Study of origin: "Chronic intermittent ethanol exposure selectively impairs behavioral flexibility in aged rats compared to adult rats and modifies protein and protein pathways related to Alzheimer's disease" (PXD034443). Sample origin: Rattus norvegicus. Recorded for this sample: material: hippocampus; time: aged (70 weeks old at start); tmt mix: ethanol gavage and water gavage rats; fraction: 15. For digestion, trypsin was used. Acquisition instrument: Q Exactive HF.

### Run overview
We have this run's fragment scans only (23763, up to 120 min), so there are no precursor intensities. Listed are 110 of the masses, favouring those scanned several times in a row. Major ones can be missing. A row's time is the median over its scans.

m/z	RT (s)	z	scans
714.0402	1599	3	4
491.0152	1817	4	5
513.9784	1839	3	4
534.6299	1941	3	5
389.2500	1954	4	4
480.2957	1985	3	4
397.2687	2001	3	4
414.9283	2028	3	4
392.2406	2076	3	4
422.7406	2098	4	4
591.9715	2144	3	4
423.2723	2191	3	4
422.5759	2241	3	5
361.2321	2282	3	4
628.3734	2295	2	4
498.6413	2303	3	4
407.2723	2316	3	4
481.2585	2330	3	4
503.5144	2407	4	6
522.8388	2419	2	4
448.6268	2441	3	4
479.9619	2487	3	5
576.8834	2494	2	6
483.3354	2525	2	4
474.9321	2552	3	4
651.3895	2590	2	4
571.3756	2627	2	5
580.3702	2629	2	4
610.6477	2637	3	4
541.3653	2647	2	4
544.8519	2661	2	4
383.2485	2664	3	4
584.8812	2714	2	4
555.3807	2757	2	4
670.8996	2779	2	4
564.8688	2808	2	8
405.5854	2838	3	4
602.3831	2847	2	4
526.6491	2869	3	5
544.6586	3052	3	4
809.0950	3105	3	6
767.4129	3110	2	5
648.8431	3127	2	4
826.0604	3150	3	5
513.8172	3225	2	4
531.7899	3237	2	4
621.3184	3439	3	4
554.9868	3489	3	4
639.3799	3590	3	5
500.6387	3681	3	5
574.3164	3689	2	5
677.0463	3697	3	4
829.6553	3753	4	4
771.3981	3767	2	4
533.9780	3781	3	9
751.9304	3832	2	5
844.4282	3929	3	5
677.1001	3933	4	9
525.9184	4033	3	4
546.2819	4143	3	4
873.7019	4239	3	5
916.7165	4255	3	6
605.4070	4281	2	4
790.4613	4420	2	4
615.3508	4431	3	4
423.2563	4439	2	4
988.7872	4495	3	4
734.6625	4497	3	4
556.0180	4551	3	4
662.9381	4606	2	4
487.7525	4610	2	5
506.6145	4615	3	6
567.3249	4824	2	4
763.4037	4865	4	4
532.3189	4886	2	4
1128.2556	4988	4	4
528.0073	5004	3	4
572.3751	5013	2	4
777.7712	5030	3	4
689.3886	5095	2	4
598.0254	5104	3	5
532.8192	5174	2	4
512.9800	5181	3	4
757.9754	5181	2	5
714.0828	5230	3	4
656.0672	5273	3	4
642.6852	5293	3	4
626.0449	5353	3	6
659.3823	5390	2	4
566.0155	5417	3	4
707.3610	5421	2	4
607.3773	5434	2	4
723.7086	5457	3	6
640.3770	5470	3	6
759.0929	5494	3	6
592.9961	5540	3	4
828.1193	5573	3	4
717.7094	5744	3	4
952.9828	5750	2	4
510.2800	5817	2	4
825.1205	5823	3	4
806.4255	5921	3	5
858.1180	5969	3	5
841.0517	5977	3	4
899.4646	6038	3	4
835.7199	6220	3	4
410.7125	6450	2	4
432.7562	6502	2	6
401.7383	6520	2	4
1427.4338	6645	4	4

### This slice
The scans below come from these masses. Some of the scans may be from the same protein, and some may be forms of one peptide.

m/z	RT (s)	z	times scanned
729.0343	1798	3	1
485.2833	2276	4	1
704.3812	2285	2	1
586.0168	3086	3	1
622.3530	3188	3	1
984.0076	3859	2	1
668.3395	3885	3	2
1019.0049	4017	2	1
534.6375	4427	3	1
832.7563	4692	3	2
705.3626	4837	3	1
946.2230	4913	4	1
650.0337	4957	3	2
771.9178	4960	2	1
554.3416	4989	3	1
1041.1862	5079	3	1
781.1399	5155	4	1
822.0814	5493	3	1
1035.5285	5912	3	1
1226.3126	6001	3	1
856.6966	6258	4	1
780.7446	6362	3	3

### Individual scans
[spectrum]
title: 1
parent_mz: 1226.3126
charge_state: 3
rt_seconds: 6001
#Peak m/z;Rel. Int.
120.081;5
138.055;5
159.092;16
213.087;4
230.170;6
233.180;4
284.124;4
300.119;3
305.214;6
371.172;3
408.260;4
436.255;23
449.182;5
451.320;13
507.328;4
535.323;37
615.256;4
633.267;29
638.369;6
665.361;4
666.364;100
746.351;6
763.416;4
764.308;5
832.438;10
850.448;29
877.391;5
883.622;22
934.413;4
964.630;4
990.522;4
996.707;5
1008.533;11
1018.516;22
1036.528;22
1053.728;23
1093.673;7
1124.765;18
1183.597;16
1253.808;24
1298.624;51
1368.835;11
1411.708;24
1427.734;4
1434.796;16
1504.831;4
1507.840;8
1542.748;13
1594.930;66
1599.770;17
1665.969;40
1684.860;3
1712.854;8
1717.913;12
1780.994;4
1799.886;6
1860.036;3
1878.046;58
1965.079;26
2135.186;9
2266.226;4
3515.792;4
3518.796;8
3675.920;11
Proposed sequence: (tmtpro)-MVMPSWFDLMGLSPDAPEDEAGIK(tmtpro)K(tmtpro)
Confidence: very high, 99%
Source protein: Acyl-protein thioesterase 2 (Lypla2, Q9QYL8)
Annotation:
imm. F	120.081
imm. W	159.092
int. PD	213.087
int. PDA	284.124
int. SPD	300.119
intact tag	305.214
int. PSW	371.172
a1	408.260
b1	436.255
int. WFD	449.182
y1	451.320
a2	507.328
b2	535.323
int. PSWFD	633.267
a3	638.369
b3	666.364
int. PSWFDL	746.351
b4	763.416
b5-H2O	832.438
b5	850.448
y2	883.622
y3	996.707
a6	1008.533
b6-H2O	1018.516
b6	1036.528
y4	1053.728
y5	1124.765
b7	1183.597
y6	1253.808
b8	1298.624
y7	1368.835
b9	1411.708
b10	1542.748
y9	1594.930
b11	1599.770
y10	1665.969
a12	1684.860
b12	1712.854
y11	1780.994
b13	1799.886
y12-H2O	1860.036
y12	1878.046
y13	1965.079
y15	2135.186
y16	2266.226

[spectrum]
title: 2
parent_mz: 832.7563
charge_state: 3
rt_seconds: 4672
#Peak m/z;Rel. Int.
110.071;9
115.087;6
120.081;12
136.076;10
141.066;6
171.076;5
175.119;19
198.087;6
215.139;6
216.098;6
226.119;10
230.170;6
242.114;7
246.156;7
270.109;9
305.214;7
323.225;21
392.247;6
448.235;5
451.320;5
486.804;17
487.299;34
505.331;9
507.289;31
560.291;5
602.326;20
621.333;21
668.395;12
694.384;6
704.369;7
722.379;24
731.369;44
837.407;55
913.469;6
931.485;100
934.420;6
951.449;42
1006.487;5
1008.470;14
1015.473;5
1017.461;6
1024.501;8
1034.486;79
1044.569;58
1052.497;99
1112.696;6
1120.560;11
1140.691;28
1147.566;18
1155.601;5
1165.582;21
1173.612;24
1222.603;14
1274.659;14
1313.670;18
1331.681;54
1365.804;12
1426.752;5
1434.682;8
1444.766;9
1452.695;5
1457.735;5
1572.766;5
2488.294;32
Proposed sequence: (tmtpro)-W(ox)NTDNTLGTEITVEDQLAR
Confidence: high, 90%
Source protein: Non-selective voltage-gated ion channel VDAC1 (Vdac1, Q9Z2L0)
Annotation:
y1	175.119
int. NT-H2O	198.087
int. TL	215.139
int. NT	216.098
y2	246.156
intact tag	305.214
y4	487.299
b1	507.289
y5	602.326
b2	621.333
a3	694.384
b3-H2O	704.369
b3	722.379
y6	731.369
b4	837.407
y8-H2O	913.469
y8	931.485
b5-NH3	934.420
b5	951.449
a6	1024.501
b6-H2O	1034.486
y9	1044.569
b6	1052.497
b7-H2O	1147.566
y10-H2O	1155.601
b7	1165.582
y10	1173.612
b8	1222.603
y11	1274.659
y12-H2O	1313.670
y12	1331.681
y13-H2O	1426.752
b10-H2O	1434.682
y13	1444.766
b10	1452.695

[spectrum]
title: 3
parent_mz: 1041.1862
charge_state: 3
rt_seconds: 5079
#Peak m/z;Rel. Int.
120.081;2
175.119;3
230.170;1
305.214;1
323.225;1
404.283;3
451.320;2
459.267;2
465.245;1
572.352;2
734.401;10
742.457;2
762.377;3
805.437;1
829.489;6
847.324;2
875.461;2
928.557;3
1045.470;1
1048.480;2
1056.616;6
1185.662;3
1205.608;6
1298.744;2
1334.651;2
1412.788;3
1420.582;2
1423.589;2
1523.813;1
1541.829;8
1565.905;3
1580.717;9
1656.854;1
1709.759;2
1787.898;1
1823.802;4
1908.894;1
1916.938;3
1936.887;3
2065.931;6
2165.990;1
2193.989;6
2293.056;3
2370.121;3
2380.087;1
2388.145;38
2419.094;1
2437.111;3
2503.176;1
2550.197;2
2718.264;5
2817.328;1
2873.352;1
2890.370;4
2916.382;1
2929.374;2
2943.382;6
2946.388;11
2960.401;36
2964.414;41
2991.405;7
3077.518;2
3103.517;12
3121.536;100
Proposed sequence: (tmtpro)-VTNDAREN(deam)EMDENLEQVSGIIGNLR
Confidence: very high, 98%
Source protein: Synaptosomal-associated protein 25 (Snap25, P60881)
Annotation:
y1	175.119
intact tag	305.214
b1	404.283
y4	459.267
y5	572.352
b4	734.401
y7	742.457
b5	805.437
y8	829.489
y9	928.557
y10	1056.616
y11	1185.662
b8	1205.608
y12	1298.744
b9	1334.651
y13	1412.788
y14-H2O	1523.813
y14	1541.829
b11	1580.717
y15	1656.854
b12	1709.759
y16	1787.898
b13	1823.802
a14	1908.894
y17	1916.938
b14	1936.887
b15	2065.931
a16	2165.990
b16	2193.989
b17	2293.056
y21-H2O	2370.121
b18	2380.087
y21	2388.145
b19-H2O	2419.094
b19	2437.111
y22	2503.176
b20	2550.197
y24	2718.264
b23-NH3	2817.328
precursor	3121.536

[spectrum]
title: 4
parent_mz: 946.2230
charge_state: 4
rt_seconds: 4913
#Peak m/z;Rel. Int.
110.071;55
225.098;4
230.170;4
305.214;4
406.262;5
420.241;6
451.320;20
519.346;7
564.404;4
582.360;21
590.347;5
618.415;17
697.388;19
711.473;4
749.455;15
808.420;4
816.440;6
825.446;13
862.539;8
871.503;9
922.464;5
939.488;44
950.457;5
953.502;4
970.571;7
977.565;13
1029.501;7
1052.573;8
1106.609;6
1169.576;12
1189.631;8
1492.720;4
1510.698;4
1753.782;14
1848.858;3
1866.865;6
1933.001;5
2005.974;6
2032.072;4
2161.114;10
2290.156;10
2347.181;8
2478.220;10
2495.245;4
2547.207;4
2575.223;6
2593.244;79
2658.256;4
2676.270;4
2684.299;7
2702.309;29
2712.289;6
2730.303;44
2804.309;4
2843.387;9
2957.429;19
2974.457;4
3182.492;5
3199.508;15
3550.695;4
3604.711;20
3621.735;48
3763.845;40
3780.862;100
Proposed sequence: (tmtpro)-TLVMLDEQGEQLDRVEEGMN(deam)HINQDMK(tmtpro)
Confidence: very high, 99%
Source protein: a variant or close relative of Synaptosomal-associated protein 25 (Snap25, P60881)
Annotation:
imm. H	110.071
intact tag	305.214
b1	406.262
y1	451.320
b2	519.346
y2	582.360
b3	618.415
y3	697.388
b4	749.455
y4-NH3	808.420
y4	825.446
b5	862.539
y5-NH3	922.464
y5	939.488
b6	977.565
y6	1052.573
b7	1106.609
y7	1189.631
y10	1492.720
b14	1933.001
y14	2005.974
b15	2032.072
b16	2161.114
b17	2290.156
b18	2347.181
b19	2478.220
b20-H2O	2575.223
b20	2593.244
y20-H2O	2658.256
y20	2676.270
a21	2702.309
b21-H2O	2712.289
b21	2730.303
b22	2843.387
b23	2957.429
b25-H2O	3182.492

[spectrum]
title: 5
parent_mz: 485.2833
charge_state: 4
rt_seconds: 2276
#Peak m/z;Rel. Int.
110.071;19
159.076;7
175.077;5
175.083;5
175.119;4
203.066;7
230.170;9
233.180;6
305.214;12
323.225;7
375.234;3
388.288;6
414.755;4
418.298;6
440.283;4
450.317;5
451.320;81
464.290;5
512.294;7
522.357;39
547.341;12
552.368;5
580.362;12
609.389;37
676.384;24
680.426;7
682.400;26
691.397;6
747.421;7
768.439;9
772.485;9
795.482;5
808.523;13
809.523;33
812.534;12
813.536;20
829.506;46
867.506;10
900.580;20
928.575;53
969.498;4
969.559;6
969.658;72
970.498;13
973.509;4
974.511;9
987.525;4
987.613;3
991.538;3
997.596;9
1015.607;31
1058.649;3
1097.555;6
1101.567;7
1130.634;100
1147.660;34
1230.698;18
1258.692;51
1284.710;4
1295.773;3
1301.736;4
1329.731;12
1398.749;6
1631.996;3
Proposed sequence: no reliable match

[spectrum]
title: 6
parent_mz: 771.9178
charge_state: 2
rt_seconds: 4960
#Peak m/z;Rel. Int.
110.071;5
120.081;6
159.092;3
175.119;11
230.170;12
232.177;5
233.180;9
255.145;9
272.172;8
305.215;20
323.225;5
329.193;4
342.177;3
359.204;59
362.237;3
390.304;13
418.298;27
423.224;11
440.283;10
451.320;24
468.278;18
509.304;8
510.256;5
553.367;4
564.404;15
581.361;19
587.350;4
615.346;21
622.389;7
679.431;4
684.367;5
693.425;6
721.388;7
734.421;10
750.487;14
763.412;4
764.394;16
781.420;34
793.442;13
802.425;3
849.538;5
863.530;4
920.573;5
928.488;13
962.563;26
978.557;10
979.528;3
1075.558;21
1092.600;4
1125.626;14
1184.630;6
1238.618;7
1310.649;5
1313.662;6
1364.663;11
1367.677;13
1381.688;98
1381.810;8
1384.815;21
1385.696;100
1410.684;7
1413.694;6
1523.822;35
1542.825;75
Proposed sequence: (tmtpro)-YFFPPLDSPR
Confidence: very high, 99%
Source protein: Nucleoporin SEH1 (Seh1l, A0A8I6GIZ4)
Annotation:
imm. F	120.081
y1	175.119
y2-NH3	255.145
y2	272.172
intact tag	305.215
y3-NH3	342.177
y3	359.204
int. PPLD	423.224
a1	440.283
b1	468.278
int. PPLDS	510.256
a2	587.350
b2	615.346
y6	684.367
a3	734.421
y7-NH3	764.394
y7	781.420
y8	928.488
y9	1075.558
b7	1184.630
precursor	1542.825

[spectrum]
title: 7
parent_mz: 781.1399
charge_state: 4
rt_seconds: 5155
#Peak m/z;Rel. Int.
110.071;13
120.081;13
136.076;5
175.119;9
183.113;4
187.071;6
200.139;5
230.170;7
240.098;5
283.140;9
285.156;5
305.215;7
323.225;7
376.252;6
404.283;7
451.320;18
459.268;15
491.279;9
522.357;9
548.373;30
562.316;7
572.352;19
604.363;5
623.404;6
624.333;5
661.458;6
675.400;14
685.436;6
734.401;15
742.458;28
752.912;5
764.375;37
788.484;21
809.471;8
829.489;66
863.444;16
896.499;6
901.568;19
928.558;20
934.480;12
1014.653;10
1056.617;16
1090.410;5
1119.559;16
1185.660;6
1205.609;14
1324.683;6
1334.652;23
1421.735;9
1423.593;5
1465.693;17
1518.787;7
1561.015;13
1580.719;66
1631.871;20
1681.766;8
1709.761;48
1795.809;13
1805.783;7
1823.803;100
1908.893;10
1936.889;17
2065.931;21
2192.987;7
The same neutral mass as scan 3, at another charge. Recurring here: that scan's y1, y4, y5, y7, y8, y9, y10 and y11.
Proposed sequence: (tmtpro)-VTNDAREN(deam)EMDENLEQVSGIIGNLR
Confidence: high, 95%
Source protein: Synaptosomal-associated protein 25 (Snap25, P60881)
Annotation:
y1	175.119
int. DA	187.071
int. IGN	285.156
intact tag	305.215
b1	404.283
y4	459.268
y5	572.352
y6	685.436
b4	734.401
y7	742.458
y8	829.489
y9	928.558
y10	1056.617
y11	1185.660
b8	1205.609
b9	1334.652
b10	1465.693
b11	1580.719
a12	1681.766
b12	1709.761
a13	1795.809
b13-H2O	1805.783
b13	1823.803
a14	1908.893
b14	1936.889
b15	2065.931

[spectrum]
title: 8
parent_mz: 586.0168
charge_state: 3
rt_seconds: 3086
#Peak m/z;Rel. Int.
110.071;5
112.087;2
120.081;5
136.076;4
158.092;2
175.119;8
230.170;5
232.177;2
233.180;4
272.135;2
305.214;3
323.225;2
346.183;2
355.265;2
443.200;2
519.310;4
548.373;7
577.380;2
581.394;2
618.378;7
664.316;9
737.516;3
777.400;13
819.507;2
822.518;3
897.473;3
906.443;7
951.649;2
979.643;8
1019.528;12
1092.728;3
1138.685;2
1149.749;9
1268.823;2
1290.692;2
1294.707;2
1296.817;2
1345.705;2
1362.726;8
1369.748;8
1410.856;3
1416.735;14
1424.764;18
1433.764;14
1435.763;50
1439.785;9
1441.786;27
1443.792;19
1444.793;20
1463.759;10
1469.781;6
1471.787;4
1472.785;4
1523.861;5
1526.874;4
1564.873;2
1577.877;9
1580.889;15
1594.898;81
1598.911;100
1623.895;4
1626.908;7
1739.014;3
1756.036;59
Proposed sequence: (tmtpro)-K(tmtpro)LEIGFNGNR
Confidence: high, 90%
Source protein: Transmembrane 9 superfamily member (Tm9sf3, D3ZUD8)
Annotation:
imm. R-NH3	112.087
imm. F	120.081
y1-NH3	158.092
y1	175.119
y2-NH3	272.135
intact tag	305.214
y3	346.183
y4-NH3	443.200
y6	664.316
b1	737.516
y7	777.400
y8	906.443
a3	951.649
b3	979.643
y9	1019.528
b4	1092.728
b5	1149.749
a6	1268.823
b6	1296.817
b7	1410.856
precursor	1756.036

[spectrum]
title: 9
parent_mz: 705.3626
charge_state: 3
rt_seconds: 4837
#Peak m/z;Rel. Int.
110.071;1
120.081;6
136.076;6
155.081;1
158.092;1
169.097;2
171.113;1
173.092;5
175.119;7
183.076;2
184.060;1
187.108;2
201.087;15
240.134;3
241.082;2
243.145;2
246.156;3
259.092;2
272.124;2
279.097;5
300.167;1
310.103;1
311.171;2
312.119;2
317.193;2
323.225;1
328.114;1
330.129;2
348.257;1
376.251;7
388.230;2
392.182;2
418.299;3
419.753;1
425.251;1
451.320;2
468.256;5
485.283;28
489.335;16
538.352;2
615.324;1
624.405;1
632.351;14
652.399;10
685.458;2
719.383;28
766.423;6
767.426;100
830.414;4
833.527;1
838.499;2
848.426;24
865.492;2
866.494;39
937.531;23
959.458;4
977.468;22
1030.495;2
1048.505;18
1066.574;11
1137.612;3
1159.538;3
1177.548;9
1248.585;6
Proposed sequence: (tmtpro)-ALYDVAEAEESFPAAAR
Confidence: very high, 99%
Source protein: Metabotropic glutamate receptor 5 (Grm5, P31424)
Annotation:
imm. F	120.081
imm. Y	136.076
y1-NH3	158.092
int. PA	169.097
int. VA	171.113
int. AE-CO	173.092
y1	175.119
int. AE-H2O	183.076
int. AE	201.087
int. PAA	240.134
int. EE-H2O	241.082
y5++	243.145
y2	246.156
int. EE	259.092
int. AEA	272.124
int. YD	279.097
y3-NH3	300.167
int. PAAA	311.171
int. EAE-H2O	312.119
y3	317.193
int. EAE	330.129
a1	348.257
b1	376.251
y4	388.230
int. LYD	392.182
y5-NH3	468.256
y5	485.283
b2	489.335
y6-NH3	615.324
a3	624.405
y6	632.351
b3	652.399
y7	719.383
b4	767.426
y8-H2O	830.414
a5	838.499
y8	848.426
b5	866.494
b6	937.531
y9-H2O	959.458
y9	977.468
y10-H2O	1030.495
y10	1048.505
b7	1066.574
b8	1137.612
y11-H2O	1159.538
y11	1177.548
y12	1248.585

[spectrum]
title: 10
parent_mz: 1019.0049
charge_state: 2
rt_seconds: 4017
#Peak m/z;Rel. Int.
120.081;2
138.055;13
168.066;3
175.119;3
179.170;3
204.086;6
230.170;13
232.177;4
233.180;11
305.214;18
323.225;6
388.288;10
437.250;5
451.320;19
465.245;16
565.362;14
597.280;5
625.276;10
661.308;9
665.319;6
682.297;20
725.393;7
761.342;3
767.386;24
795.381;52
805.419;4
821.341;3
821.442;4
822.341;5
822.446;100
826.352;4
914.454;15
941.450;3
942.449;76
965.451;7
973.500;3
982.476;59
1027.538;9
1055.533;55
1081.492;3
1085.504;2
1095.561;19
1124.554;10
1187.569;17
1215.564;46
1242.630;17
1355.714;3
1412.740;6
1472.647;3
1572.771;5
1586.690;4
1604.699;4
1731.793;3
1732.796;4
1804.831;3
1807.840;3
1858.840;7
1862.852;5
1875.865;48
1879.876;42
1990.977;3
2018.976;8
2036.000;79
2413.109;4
Proposed sequence: (tmtpro)-C(cam)C(cam)GLFIC(cam)PC(cam)NK(tmtpro)
Confidence: very high, 99%
Source protein: a variant or close relative of Synaptosomal-associated protein 25 (Snap25, P60881)
Annotation:
imm. F	120.081
intact tag	305.214
a1	437.250
y1	451.320
b1	465.245
y2	565.362
a2	597.280
b2	625.276
b3	682.297
y3	725.393
a4	767.386
b4	795.381
y4-NH3	805.419
y4	822.446
a5	914.454
b5	942.449
y5-NH3	965.451
y5	982.476
a6	1027.538
b6	1055.533
y6	1095.561
a7	1187.569
b7	1215.564
y7	1242.630
y8	1355.714
y9	1412.740
b9	1472.647
y10	1572.771
b10	1586.690

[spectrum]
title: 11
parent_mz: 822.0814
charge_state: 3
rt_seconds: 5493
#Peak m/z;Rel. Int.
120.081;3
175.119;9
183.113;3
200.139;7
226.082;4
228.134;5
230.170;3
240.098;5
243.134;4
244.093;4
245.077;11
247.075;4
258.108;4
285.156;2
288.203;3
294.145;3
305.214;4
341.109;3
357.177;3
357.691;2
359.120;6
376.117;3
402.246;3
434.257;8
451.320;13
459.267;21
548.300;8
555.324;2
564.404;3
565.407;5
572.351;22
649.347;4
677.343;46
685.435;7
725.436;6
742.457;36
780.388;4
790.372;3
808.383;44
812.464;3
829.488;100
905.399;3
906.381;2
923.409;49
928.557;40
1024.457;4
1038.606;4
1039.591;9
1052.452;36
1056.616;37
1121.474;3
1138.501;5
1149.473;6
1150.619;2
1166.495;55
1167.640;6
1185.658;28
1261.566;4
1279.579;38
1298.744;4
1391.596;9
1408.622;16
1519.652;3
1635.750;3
Against scan 7, the neutral mass is about 657.31 Da lighter. The peaks in common include that scan's y4, y5, y6, y7, y8, y9, y10 and y11. Moved by the same mass: that scan's b8 to 548.300 (b2 here), b9 to 677.343 (b3 here), b10 to 808.383 (b4 here), b11 to 923.409 (b5 here), b12 to 1052.452 (b6 here).
Proposed sequence: (tmtpro)-ENEMDENLEQVSGIIGNLR
Confidence: very high, 99%
Source protein: Synaptosomal-associated protein 25 (Snap25, P60881)
Annotation:
y1	175.119
int. NL-CO	200.139
int. NE-H2O	226.082
int. NL	228.134
int. EQ-H2O	240.098
int. LE	243.134
int. NE	244.093
int. DE	245.077
int. MD	247.075
int. EQ	258.108
int. IGN	285.156
y2	288.203
intact tag	305.214
int. DEN-H2O	341.109
int. ENL	357.177
int. DEN	359.120
int. EMD	376.117
y3	402.246
b1	434.257
y4	459.267
b2	548.300
y5-NH3	555.324
y5	572.351
a3	649.347
b3	677.343
y6	685.435
y7-NH3	725.436
y7	742.457
a4	780.388
b4-H2O	790.372
b4	808.383
y8-NH3	812.464
y8	829.488
b5-H2O	905.399
b5-NH3	906.381
b5	923.409
y9	928.557
a6	1024.457
y10-H2O	1038.606
y10-NH3	1039.591
b6	1052.452
y10	1056.616
a7	1138.501
b7-NH3	1149.473
b7	1166.495
y11-H2O	1167.640
y11	1185.658
b8-H2O	1261.566
b8	1279.579
y12	1298.744
b9-NH3	1391.596
b9	1408.622
b10-NH3	1519.652
b11	1635.750

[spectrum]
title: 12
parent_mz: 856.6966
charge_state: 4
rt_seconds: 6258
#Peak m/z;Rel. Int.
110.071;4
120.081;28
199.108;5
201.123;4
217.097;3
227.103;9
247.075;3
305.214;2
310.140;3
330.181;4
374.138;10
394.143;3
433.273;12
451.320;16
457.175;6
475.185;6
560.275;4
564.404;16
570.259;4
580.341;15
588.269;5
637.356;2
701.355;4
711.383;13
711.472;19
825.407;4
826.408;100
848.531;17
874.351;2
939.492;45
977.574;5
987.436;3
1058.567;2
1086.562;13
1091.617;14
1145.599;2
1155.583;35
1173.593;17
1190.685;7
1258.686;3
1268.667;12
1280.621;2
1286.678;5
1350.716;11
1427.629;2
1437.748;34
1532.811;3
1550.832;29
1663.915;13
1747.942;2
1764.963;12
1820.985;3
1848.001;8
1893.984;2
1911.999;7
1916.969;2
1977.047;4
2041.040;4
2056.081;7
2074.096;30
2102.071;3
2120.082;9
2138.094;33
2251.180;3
Proposed sequence: (tmtpro)-QFMDIFSLPEM(ox)TLLSC(cam)VNEHFLK(tmtpro)
Confidence: very high, 99%
Source protein: 5'-nucleotidase domain containing 3 (Nt5dc3, D3ZAI6)
Annotation:
imm. H	110.071
imm. F	120.081
int. PE-CO	199.108
int. SL	201.123
int. PE	227.103
int. MD	247.075
intact tag	305.214
int. PEM(ox)	374.138
int. FMD	394.143
b1	433.273
y1	451.320
int. PEM(ox)T	475.185
y2	564.404
b2	580.341
int. PEM(ox)TL	588.269
int. PEM(ox)TLL	701.355
b3	711.383
y3	711.472
b4	826.408
y4	848.531
b5	939.492
y5	977.574
a6	1058.567
b6	1086.562
y6	1091.617
a7	1145.599
b7-H2O	1155.583
b7	1173.593
y7	1190.685
a8	1258.686
b8-H2O	1268.667
b8	1286.678
y8	1350.716
y9	1437.748
y10-H2O	1532.811
y10	1550.832
y11	1663.915
y12-NH3	1747.942
y12	1764.963
y13-CH4SO	1848.001
y13-H2O	1893.984
y13	1911.999
y14-CH4SO	1977.047
y14	2041.040
y15-CH4SO	2074.096
y15-H2O	2120.082
y15	2138.094
y16	2251.180

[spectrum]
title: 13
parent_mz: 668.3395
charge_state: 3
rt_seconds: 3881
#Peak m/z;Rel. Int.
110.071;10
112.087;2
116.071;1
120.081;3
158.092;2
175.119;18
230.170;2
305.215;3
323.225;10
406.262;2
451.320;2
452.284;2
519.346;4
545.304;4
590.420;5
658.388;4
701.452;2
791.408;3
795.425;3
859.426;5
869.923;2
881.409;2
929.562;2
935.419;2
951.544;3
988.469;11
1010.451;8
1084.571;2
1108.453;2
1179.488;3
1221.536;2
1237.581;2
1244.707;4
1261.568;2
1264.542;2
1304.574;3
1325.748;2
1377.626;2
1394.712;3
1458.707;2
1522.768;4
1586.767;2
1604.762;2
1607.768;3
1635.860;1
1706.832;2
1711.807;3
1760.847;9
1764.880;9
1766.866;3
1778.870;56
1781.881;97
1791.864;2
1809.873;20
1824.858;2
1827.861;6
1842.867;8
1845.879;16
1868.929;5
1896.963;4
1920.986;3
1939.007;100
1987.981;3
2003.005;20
Proposed sequence: (tmtpro)-TLVM(ox)LDEQGEQLER with a sodium ion in place of a proton (+21.982 Da); the site is not settled
Confidence: low, 40%
Source protein: Synaptosomal-associated protein 25 (Snap25, P60881), if the peptide is right
Annotation:
imm. R-NH3	112.087
y1-NH3	158.092
y1	175.119
intact tag	305.215
b1	406.262
b2	519.346
y4	545.304
a3	590.420
b4-CH4SO	701.452
y7	859.426
b6-CH4SO	951.544
y8	988.469
y9-NH3	1108.453
y10-NH3	1221.536
b10-CH4SO	1394.712
b10	1458.707
b11-CH4SO	1522.768
b11	1586.767
b12-CH4SO	1635.860
precursor	2003.005

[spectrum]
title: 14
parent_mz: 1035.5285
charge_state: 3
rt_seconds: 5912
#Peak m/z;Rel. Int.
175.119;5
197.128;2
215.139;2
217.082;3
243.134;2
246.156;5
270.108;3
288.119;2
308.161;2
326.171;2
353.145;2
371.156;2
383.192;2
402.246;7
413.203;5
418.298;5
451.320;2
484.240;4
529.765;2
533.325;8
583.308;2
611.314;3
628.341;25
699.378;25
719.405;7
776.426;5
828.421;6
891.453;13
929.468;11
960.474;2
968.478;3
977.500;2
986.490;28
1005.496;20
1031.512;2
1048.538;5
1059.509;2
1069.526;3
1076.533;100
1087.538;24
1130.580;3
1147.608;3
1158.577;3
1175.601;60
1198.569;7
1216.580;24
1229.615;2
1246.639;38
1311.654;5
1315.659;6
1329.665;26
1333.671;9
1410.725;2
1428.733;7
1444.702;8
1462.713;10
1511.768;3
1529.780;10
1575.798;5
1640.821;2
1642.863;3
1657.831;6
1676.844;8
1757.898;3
Proposed sequence: (tmtpro)-IDWGDNAVASEITVLETGTEAPEGVAR
Confidence: very high, 99%
Source protein: CDK5 regulatory subunit-associated protein 3 (Cdk5rap3, Q9JLH7)
Annotation:
y1	175.119
int. IT-H2O	197.128
int. IT	215.139
int. SE	217.082
int. EI	243.134
y2	246.156
int. ASE-H2O	270.108
int. ASE	288.119
int. PEGV	383.192
y4	402.246
b1	418.298
b2	533.325
y6-NH3	611.314
y6	628.341
y7	699.378
b3	719.405
b4	776.426
y8	828.421
b5	891.453
y9	929.468
y10-H2O	968.478
a6	977.500
y10	986.490
b6	1005.496
a7	1048.538
b7-NH3	1059.509
y11-H2O	1069.526
b7	1076.533
y11	1087.538
a8	1147.608
b8-NH3	1158.577
b8	1175.601
y12-H2O	1198.569
y12	1216.580
b9-NH3	1229.615
b9	1246.639
y13-H2O	1311.654
b10-H2O	1315.659
y13	1329.665
b10	1333.671
y14-H2O	1410.725
y14	1428.733
b11-H2O	1444.702
b11	1462.713
y15-H2O	1511.768
y15	1529.780
b12	1575.798
y16	1642.863
b13	1676.844
b14-H2O	1757.898

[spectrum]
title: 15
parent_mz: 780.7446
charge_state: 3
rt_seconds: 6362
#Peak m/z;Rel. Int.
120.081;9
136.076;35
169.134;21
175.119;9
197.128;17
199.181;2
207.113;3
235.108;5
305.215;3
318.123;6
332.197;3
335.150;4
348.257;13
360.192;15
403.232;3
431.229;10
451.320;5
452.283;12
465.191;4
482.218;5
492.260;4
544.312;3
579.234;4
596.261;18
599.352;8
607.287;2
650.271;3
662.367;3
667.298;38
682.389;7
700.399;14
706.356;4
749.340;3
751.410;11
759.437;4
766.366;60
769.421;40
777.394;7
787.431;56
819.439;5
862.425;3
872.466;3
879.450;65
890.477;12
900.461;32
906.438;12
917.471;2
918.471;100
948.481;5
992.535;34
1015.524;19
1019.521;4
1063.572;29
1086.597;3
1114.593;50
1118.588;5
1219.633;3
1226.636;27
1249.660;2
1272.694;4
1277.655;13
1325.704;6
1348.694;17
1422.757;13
Proposed sequence: (tmtpro)-FFTSMPVYAIIVANFC(cam)R
Confidence: very high, 99%
Source protein: Vesicular glutamate transporter 1 (Slc17a7, Q62634) (or a close relative)
Annotation:
imm. F	120.081
imm. Y	136.076
int. PV-CO	169.134
y1	175.119
int. PV	197.128
int. YA-CO	207.113
int. YA	235.108
intact tag	305.215
y2-NH3	318.123
y2	335.150
int. PVY	360.192
int. PVYA	431.229
b1	452.283
y3-NH3	465.191
y3	482.218
int. PVYAI	544.312
y4-NH3	579.234
y4	596.261
b2	599.352
y5-NH3	650.271
y5	667.298
b3-H2O	682.389
b3	700.399
y6-NH3	749.340
a4	759.437
y6	766.366
b4-H2O	769.421
y13++	777.394
b4	787.431
y7-NH3	862.425
y7	879.450
a5	890.477
b5-H2O	900.461
b5	918.471
y8	992.535
b6	1015.524
y9	1063.572
a7	1086.597
b7	1114.593
y10	1226.636
a8	1249.660
b8	1277.655
y11	1325.704
b9	1348.694
y12	1422.757

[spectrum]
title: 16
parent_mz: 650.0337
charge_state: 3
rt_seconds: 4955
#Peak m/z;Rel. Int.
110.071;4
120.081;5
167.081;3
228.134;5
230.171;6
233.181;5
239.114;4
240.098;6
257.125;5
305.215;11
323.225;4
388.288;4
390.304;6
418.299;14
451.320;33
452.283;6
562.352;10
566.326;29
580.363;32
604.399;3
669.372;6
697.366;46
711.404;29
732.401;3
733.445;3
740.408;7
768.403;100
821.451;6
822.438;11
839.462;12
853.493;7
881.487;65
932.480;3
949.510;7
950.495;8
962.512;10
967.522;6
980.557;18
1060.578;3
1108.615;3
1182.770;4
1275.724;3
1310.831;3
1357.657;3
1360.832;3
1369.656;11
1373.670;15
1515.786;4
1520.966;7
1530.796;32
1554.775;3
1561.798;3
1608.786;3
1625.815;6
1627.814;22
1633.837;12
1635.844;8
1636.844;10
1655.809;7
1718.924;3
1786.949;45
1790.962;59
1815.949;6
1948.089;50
Proposed sequence: (tmtpro)-FNMALVQQMEK(tmtpro) isolated at M+1
Confidence: high, 90%
Source protein: Apolipoprotein A-IV (Apoa4, P02651)
Annotation:
imm. F	120.081
int. VQ	228.134
int. QQ	257.125
intact tag	305.215
y1	451.320
b1	452.283
y2-H2O	562.352
b2	566.326
y2	580.363
a3	669.372
b3	697.366
y3	711.404
a4	740.408
b4	768.403
y4-H2O	821.451
y4-NH3	822.438
y4	839.462
a5	853.493
b5	881.487
y5-H2O	949.510
y5-NH3	950.495
y5	967.522
b6	980.557
b7	1108.615

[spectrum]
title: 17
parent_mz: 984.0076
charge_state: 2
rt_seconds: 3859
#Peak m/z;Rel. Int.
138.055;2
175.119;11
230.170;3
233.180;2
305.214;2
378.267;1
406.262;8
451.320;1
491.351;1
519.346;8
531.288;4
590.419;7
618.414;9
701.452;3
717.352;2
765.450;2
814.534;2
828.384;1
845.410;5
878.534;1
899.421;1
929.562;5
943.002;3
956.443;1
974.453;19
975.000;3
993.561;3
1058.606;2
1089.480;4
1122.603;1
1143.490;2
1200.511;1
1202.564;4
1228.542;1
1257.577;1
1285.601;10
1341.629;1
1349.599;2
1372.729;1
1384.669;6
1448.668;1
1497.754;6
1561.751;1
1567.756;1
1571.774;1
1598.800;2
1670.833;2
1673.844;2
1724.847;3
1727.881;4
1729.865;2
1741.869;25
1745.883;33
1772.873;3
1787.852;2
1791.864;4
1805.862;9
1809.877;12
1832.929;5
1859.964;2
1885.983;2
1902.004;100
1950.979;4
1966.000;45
Against scan 4, this peptide measures about 1814.86 Da lighter. The peaks in common include that scan's b1, b2 and b3.
Proposed sequence: (tmtpro)-TLVM(ox)LDEQGEQLDR
Confidence: very high, 99%
Source protein: a variant or close relative of Synaptosomal-associated protein 25 (Snap25, P60881)
Annotation:
y1	175.119
intact tag	305.214
a1	378.267
b1	406.262
a2	491.351
b2	519.346
y4	531.288
a3	590.419
b3	618.414
b4-CH4SO	701.452
y6	717.352
b4	765.450
b5-CH4SO	814.534
y7-NH3	828.384
y7	845.410
b5	878.534
b6-CH4SO	929.562
y8-H2O	956.443
y8	974.453
precursor-H2O++	975.000
b6	993.561
b7-CH4SO	1058.606
y9	1089.480
b7	1122.603
y10	1202.564
y11-CH4SO	1285.601
y11	1349.599
b10-CH4SO	1372.729
y12-CH4SO	1384.669
y12	1448.668
y13-CH4SO	1497.754
y13	1561.751

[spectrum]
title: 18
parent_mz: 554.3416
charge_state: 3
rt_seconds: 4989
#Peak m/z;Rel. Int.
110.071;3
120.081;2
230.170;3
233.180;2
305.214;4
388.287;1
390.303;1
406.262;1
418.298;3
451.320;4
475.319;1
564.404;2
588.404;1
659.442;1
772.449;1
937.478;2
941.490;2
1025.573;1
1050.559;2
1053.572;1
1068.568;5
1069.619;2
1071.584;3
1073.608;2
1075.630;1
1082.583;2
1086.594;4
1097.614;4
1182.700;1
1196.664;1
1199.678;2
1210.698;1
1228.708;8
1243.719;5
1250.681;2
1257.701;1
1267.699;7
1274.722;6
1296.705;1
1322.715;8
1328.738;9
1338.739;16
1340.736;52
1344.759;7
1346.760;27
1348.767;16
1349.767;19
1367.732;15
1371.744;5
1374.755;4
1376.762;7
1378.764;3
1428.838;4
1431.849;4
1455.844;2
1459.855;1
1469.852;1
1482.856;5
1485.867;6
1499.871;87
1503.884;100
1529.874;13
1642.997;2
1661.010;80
Proposed sequence: (tmtpro)-LGLSTLGELK(tmtpro) with a sodium ion in place of a proton (+21.982 Da) (unlocalised)
Confidence: low, 40%
Source protein: Tumor protein D54 (Tpd52l2, Q6PCT3), if the peptide is right
Annotation:
intact tag	305.214
a1	390.303
b1	418.298
y1	451.320
b2	475.319
y2	564.404
b3	588.404
y4	772.449
a8	1069.619
y7	1073.608
b8	1097.614
a9	1182.700
b9	1210.698
y9	1243.719
precursor	1661.010

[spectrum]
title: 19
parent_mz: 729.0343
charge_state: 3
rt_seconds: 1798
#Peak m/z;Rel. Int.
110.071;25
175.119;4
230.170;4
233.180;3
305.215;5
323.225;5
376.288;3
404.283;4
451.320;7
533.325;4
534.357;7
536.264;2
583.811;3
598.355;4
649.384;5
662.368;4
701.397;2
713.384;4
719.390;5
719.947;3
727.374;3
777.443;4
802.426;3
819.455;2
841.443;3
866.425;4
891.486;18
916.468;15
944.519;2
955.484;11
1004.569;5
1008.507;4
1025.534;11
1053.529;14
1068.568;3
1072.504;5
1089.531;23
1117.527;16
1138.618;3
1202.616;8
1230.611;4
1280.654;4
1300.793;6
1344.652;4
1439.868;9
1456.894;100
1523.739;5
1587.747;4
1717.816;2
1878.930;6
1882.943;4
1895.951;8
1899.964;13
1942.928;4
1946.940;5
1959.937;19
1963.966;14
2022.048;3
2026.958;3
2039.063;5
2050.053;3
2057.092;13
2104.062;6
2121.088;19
Proposed sequence: (tmtpro)-VEEGM(ox)NHINQDM(ox)K(tmtpro)
Confidence: very high, 99%
Source protein: a variant or close relative of Synaptosomal-associated protein 25 (Snap25, P60881)
Annotation:
imm. H	110.071
intact tag	305.215
a1	376.288
b1	404.283
y1	451.320
b2	533.325
y2-CH4SO	534.357
y2	598.355
y3-CH4SO	649.384
b3	662.368
y3	713.384
b4	719.390
y4-CH4SO	777.443
b5-CH4SO	802.426
y4	841.443
b5	866.425
y5-CH4SO	891.486
b6-CH4SO	916.468
y5	955.484
y6-CH4SO	1004.569
b7-CH4SO	1053.529
y6	1068.568
a7	1089.531
b7	1117.527
a8	1202.616
b8	1230.611
b9-CH4SO	1280.654
b9	1344.652
y10	1523.739
b11	1587.747
y12-CH4SO	1717.816

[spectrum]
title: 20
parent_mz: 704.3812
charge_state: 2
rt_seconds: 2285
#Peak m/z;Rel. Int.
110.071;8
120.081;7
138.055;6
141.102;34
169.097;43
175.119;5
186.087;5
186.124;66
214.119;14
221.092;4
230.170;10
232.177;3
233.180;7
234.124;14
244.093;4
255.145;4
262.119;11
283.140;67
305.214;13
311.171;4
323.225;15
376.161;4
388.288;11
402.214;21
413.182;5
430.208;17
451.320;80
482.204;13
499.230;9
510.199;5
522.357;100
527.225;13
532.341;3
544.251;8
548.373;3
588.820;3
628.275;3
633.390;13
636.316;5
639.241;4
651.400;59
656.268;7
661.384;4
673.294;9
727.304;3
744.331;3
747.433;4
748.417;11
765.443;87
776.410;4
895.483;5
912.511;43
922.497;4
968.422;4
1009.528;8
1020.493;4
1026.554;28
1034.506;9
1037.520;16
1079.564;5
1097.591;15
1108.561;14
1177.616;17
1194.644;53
Proposed sequence: NVPANFNEAK(tmtpro)
Confidence: very high, 99%
Source protein: Metabotropic glutamate receptor 5 (Grm5, P31424) (or a close relative)
Annotation:
imm. F	120.081
int. PA-CO	141.102
int. PA	169.097
int. AN	186.087
a2	186.124
b2	214.119
int. NF-CO	234.124
int. NE	244.093
int. NF	262.119
int. PAN	283.140
intact tag	305.214
b3	311.171
int. NFN	376.161
int. PANF	430.208
y1	451.320
y2	522.357
int. PANFN	544.251
y8-H2O++	588.820
y3-H2O	633.390
y3	651.400
int. PANFNE	673.294
y4-H2O	747.433
y4-NH3	748.417
y4	765.443
y5-NH3	895.483
y5	912.511
y6-NH3	1009.528
y6	1026.554
y7	1097.591
y8-NH3	1177.616
y8	1194.644

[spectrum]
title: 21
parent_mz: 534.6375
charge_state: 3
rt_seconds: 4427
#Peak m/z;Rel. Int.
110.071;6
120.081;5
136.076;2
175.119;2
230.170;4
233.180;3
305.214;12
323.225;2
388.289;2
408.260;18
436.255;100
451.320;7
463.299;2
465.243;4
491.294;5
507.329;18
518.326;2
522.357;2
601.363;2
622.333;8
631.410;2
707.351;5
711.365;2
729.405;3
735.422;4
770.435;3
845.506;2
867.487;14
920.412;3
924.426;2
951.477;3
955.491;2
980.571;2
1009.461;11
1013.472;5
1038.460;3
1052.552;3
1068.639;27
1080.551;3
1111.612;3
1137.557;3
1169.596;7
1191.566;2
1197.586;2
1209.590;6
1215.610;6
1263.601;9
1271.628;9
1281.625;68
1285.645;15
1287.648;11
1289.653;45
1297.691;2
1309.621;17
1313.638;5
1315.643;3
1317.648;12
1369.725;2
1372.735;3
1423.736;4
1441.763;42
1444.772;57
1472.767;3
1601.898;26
Proposed sequence: (tmtpro)-WMIPPEAK(tmtpro) and a sodium ion in place of a proton (+21.982 Da), position not fixed by the fragments
Confidence: low, 40%
Source protein: Isocitrate dehydrogenase [NAD] subunit alpha, mitochondrial (Idh3a, Q99NA5), if the peptide is right
Annotation:
intact tag	305.214
y1	451.320
a1	463.299
b1	491.294
y2	522.357
b2	622.333
b3	735.422
y4	770.435
y5	867.487
y6	980.571
a6	1052.552
b6	1080.551
y7	1111.612
precursor	1601.898

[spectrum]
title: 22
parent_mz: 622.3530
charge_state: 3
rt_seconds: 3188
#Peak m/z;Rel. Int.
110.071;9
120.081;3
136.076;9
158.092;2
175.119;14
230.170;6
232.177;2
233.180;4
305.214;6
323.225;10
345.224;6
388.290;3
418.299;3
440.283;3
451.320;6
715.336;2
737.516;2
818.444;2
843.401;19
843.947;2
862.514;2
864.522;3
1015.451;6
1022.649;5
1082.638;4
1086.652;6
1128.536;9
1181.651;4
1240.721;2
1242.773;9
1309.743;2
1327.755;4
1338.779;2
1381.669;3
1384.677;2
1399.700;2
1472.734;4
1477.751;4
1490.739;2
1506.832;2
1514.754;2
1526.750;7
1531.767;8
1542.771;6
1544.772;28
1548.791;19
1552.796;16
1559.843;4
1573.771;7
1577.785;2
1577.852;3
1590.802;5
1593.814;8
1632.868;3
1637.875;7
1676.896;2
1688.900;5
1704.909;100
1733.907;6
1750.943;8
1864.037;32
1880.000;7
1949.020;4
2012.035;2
Proposed sequence: (tmtpro)-K(tmtpro)LGDMSSYSIR
Confidence: very high, 99%
Source protein: Tumor protein D54 (Tpd52l2, Q6PCT3)
Annotation:
imm. Y	136.076
y1-NH3	158.092
y1	175.119
intact tag	305.214
b1	737.516
y7	843.401
y9	1015.451
b4	1022.649
y10	1128.536
b6	1240.721
b7-H2O	1309.743
b7	1327.755
b9-H2O	1559.843
b9	1577.852

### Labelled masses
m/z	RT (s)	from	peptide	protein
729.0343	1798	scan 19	(tmtpro)-VEEGM(ox)NHINQDM(ox)K(tmtpro)	a variant or close relative of Snap25
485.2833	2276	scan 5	no label	-
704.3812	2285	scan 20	NVPANFNEAK(tmtpro)	Grm5 (or a close relative)
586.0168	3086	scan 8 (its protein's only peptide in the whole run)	(tmtpro)-K(tmtpro)LEIGFNGNR	Tm9sf3 (rests on one peptide)
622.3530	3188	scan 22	(tmtpro)-K(tmtpro)LGDMSSYSIR	Tpd52l2
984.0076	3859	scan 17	(tmtpro)-TLVM(ox)LDEQGEQLDR	a variant or close relative of Snap25
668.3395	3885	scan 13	(tmtpro)-TLVM(ox)LDEQGEQLER with a sodium ion in place of a proton (+21.982 Da) (unlocalised) (only a guess)	Snap25, if the peptide is right
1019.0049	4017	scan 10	(tmtpro)-C(cam)C(cam)GLFIC(cam)PC(cam)NK(tmtpro)	a variant or close relative of Snap25
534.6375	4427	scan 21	(tmtpro)-WMIPPEAK(tmtpro), carrying a sodium ion in place of a proton (+21.982 Da) at an undetermined site (only a guess)	Idh3a, if the peptide is right
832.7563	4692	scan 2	(tmtpro)-W(ox)NTDNTLGTEITVEDQLAR	Vdac1
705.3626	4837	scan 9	(tmtpro)-ALYDVAEAEESFPAAAR	Grm5
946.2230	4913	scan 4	(tmtpro)-TLVMLDEQGEQLDRVEEGMN(deam)HINQDMK(tmtpro)	a variant or close relative of Snap25
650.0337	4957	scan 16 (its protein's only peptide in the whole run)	(tmtpro)-FNMALVQQMEK(tmtpro) isolated at M+1	Apoa4 (rests on one peptide)
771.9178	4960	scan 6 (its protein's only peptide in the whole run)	(tmtpro)-YFFPPLDSPR	Seh1l (rests on one peptide)
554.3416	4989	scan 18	(tmtpro)-LGLSTLGELK(tmtpro) with a sodium ion in place of a proton (+21.982 Da); the site is not settled (only a guess)	Tpd52l2, if the peptide is right
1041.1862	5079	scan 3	(tmtpro)-VTNDAREN(deam)EMDENLEQVSGIIGNLR	Snap25
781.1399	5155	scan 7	(tmtpro)-VTNDAREN(deam)EMDENLEQVSGIIGNLR	Snap25
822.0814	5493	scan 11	(tmtpro)-ENEMDENLEQVSGIIGNLR	Snap25
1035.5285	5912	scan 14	(tmtpro)-IDWGDNAVASEITVLETGTEAPEGVAR	Cdk5rap3
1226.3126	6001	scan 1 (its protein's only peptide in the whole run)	(tmtpro)-MVMPSWFDLMGLSPDAPEDEAGIK(tmtpro)K(tmtpro)	Lypla2 (rests on one peptide)
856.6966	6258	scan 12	(tmtpro)-QFMDIFSLPEM(ox)TLLSC(cam)VNEHFLK(tmtpro)	Nt5dc3
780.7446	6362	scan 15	(tmtpro)-FFTSMPVYAIIVANFC(cam)R	Slc17a7 (or a close relative)

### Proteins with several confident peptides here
- Scans 3, 4, 7, 10, 11, 17 and 19: 6 peptides of Synaptosomal-associated protein 25 (Snap25, P60881) or of its close relatives. Scan 13 may belong here too.
- Scans 9 and 20: 2 peptides of Metabotropic glutamate receptor 5 (Grm5, P31424). These scans cover residues 762-771 and 995-1011 of its 1203 residues. 1 of the peptides could also come from a close relative.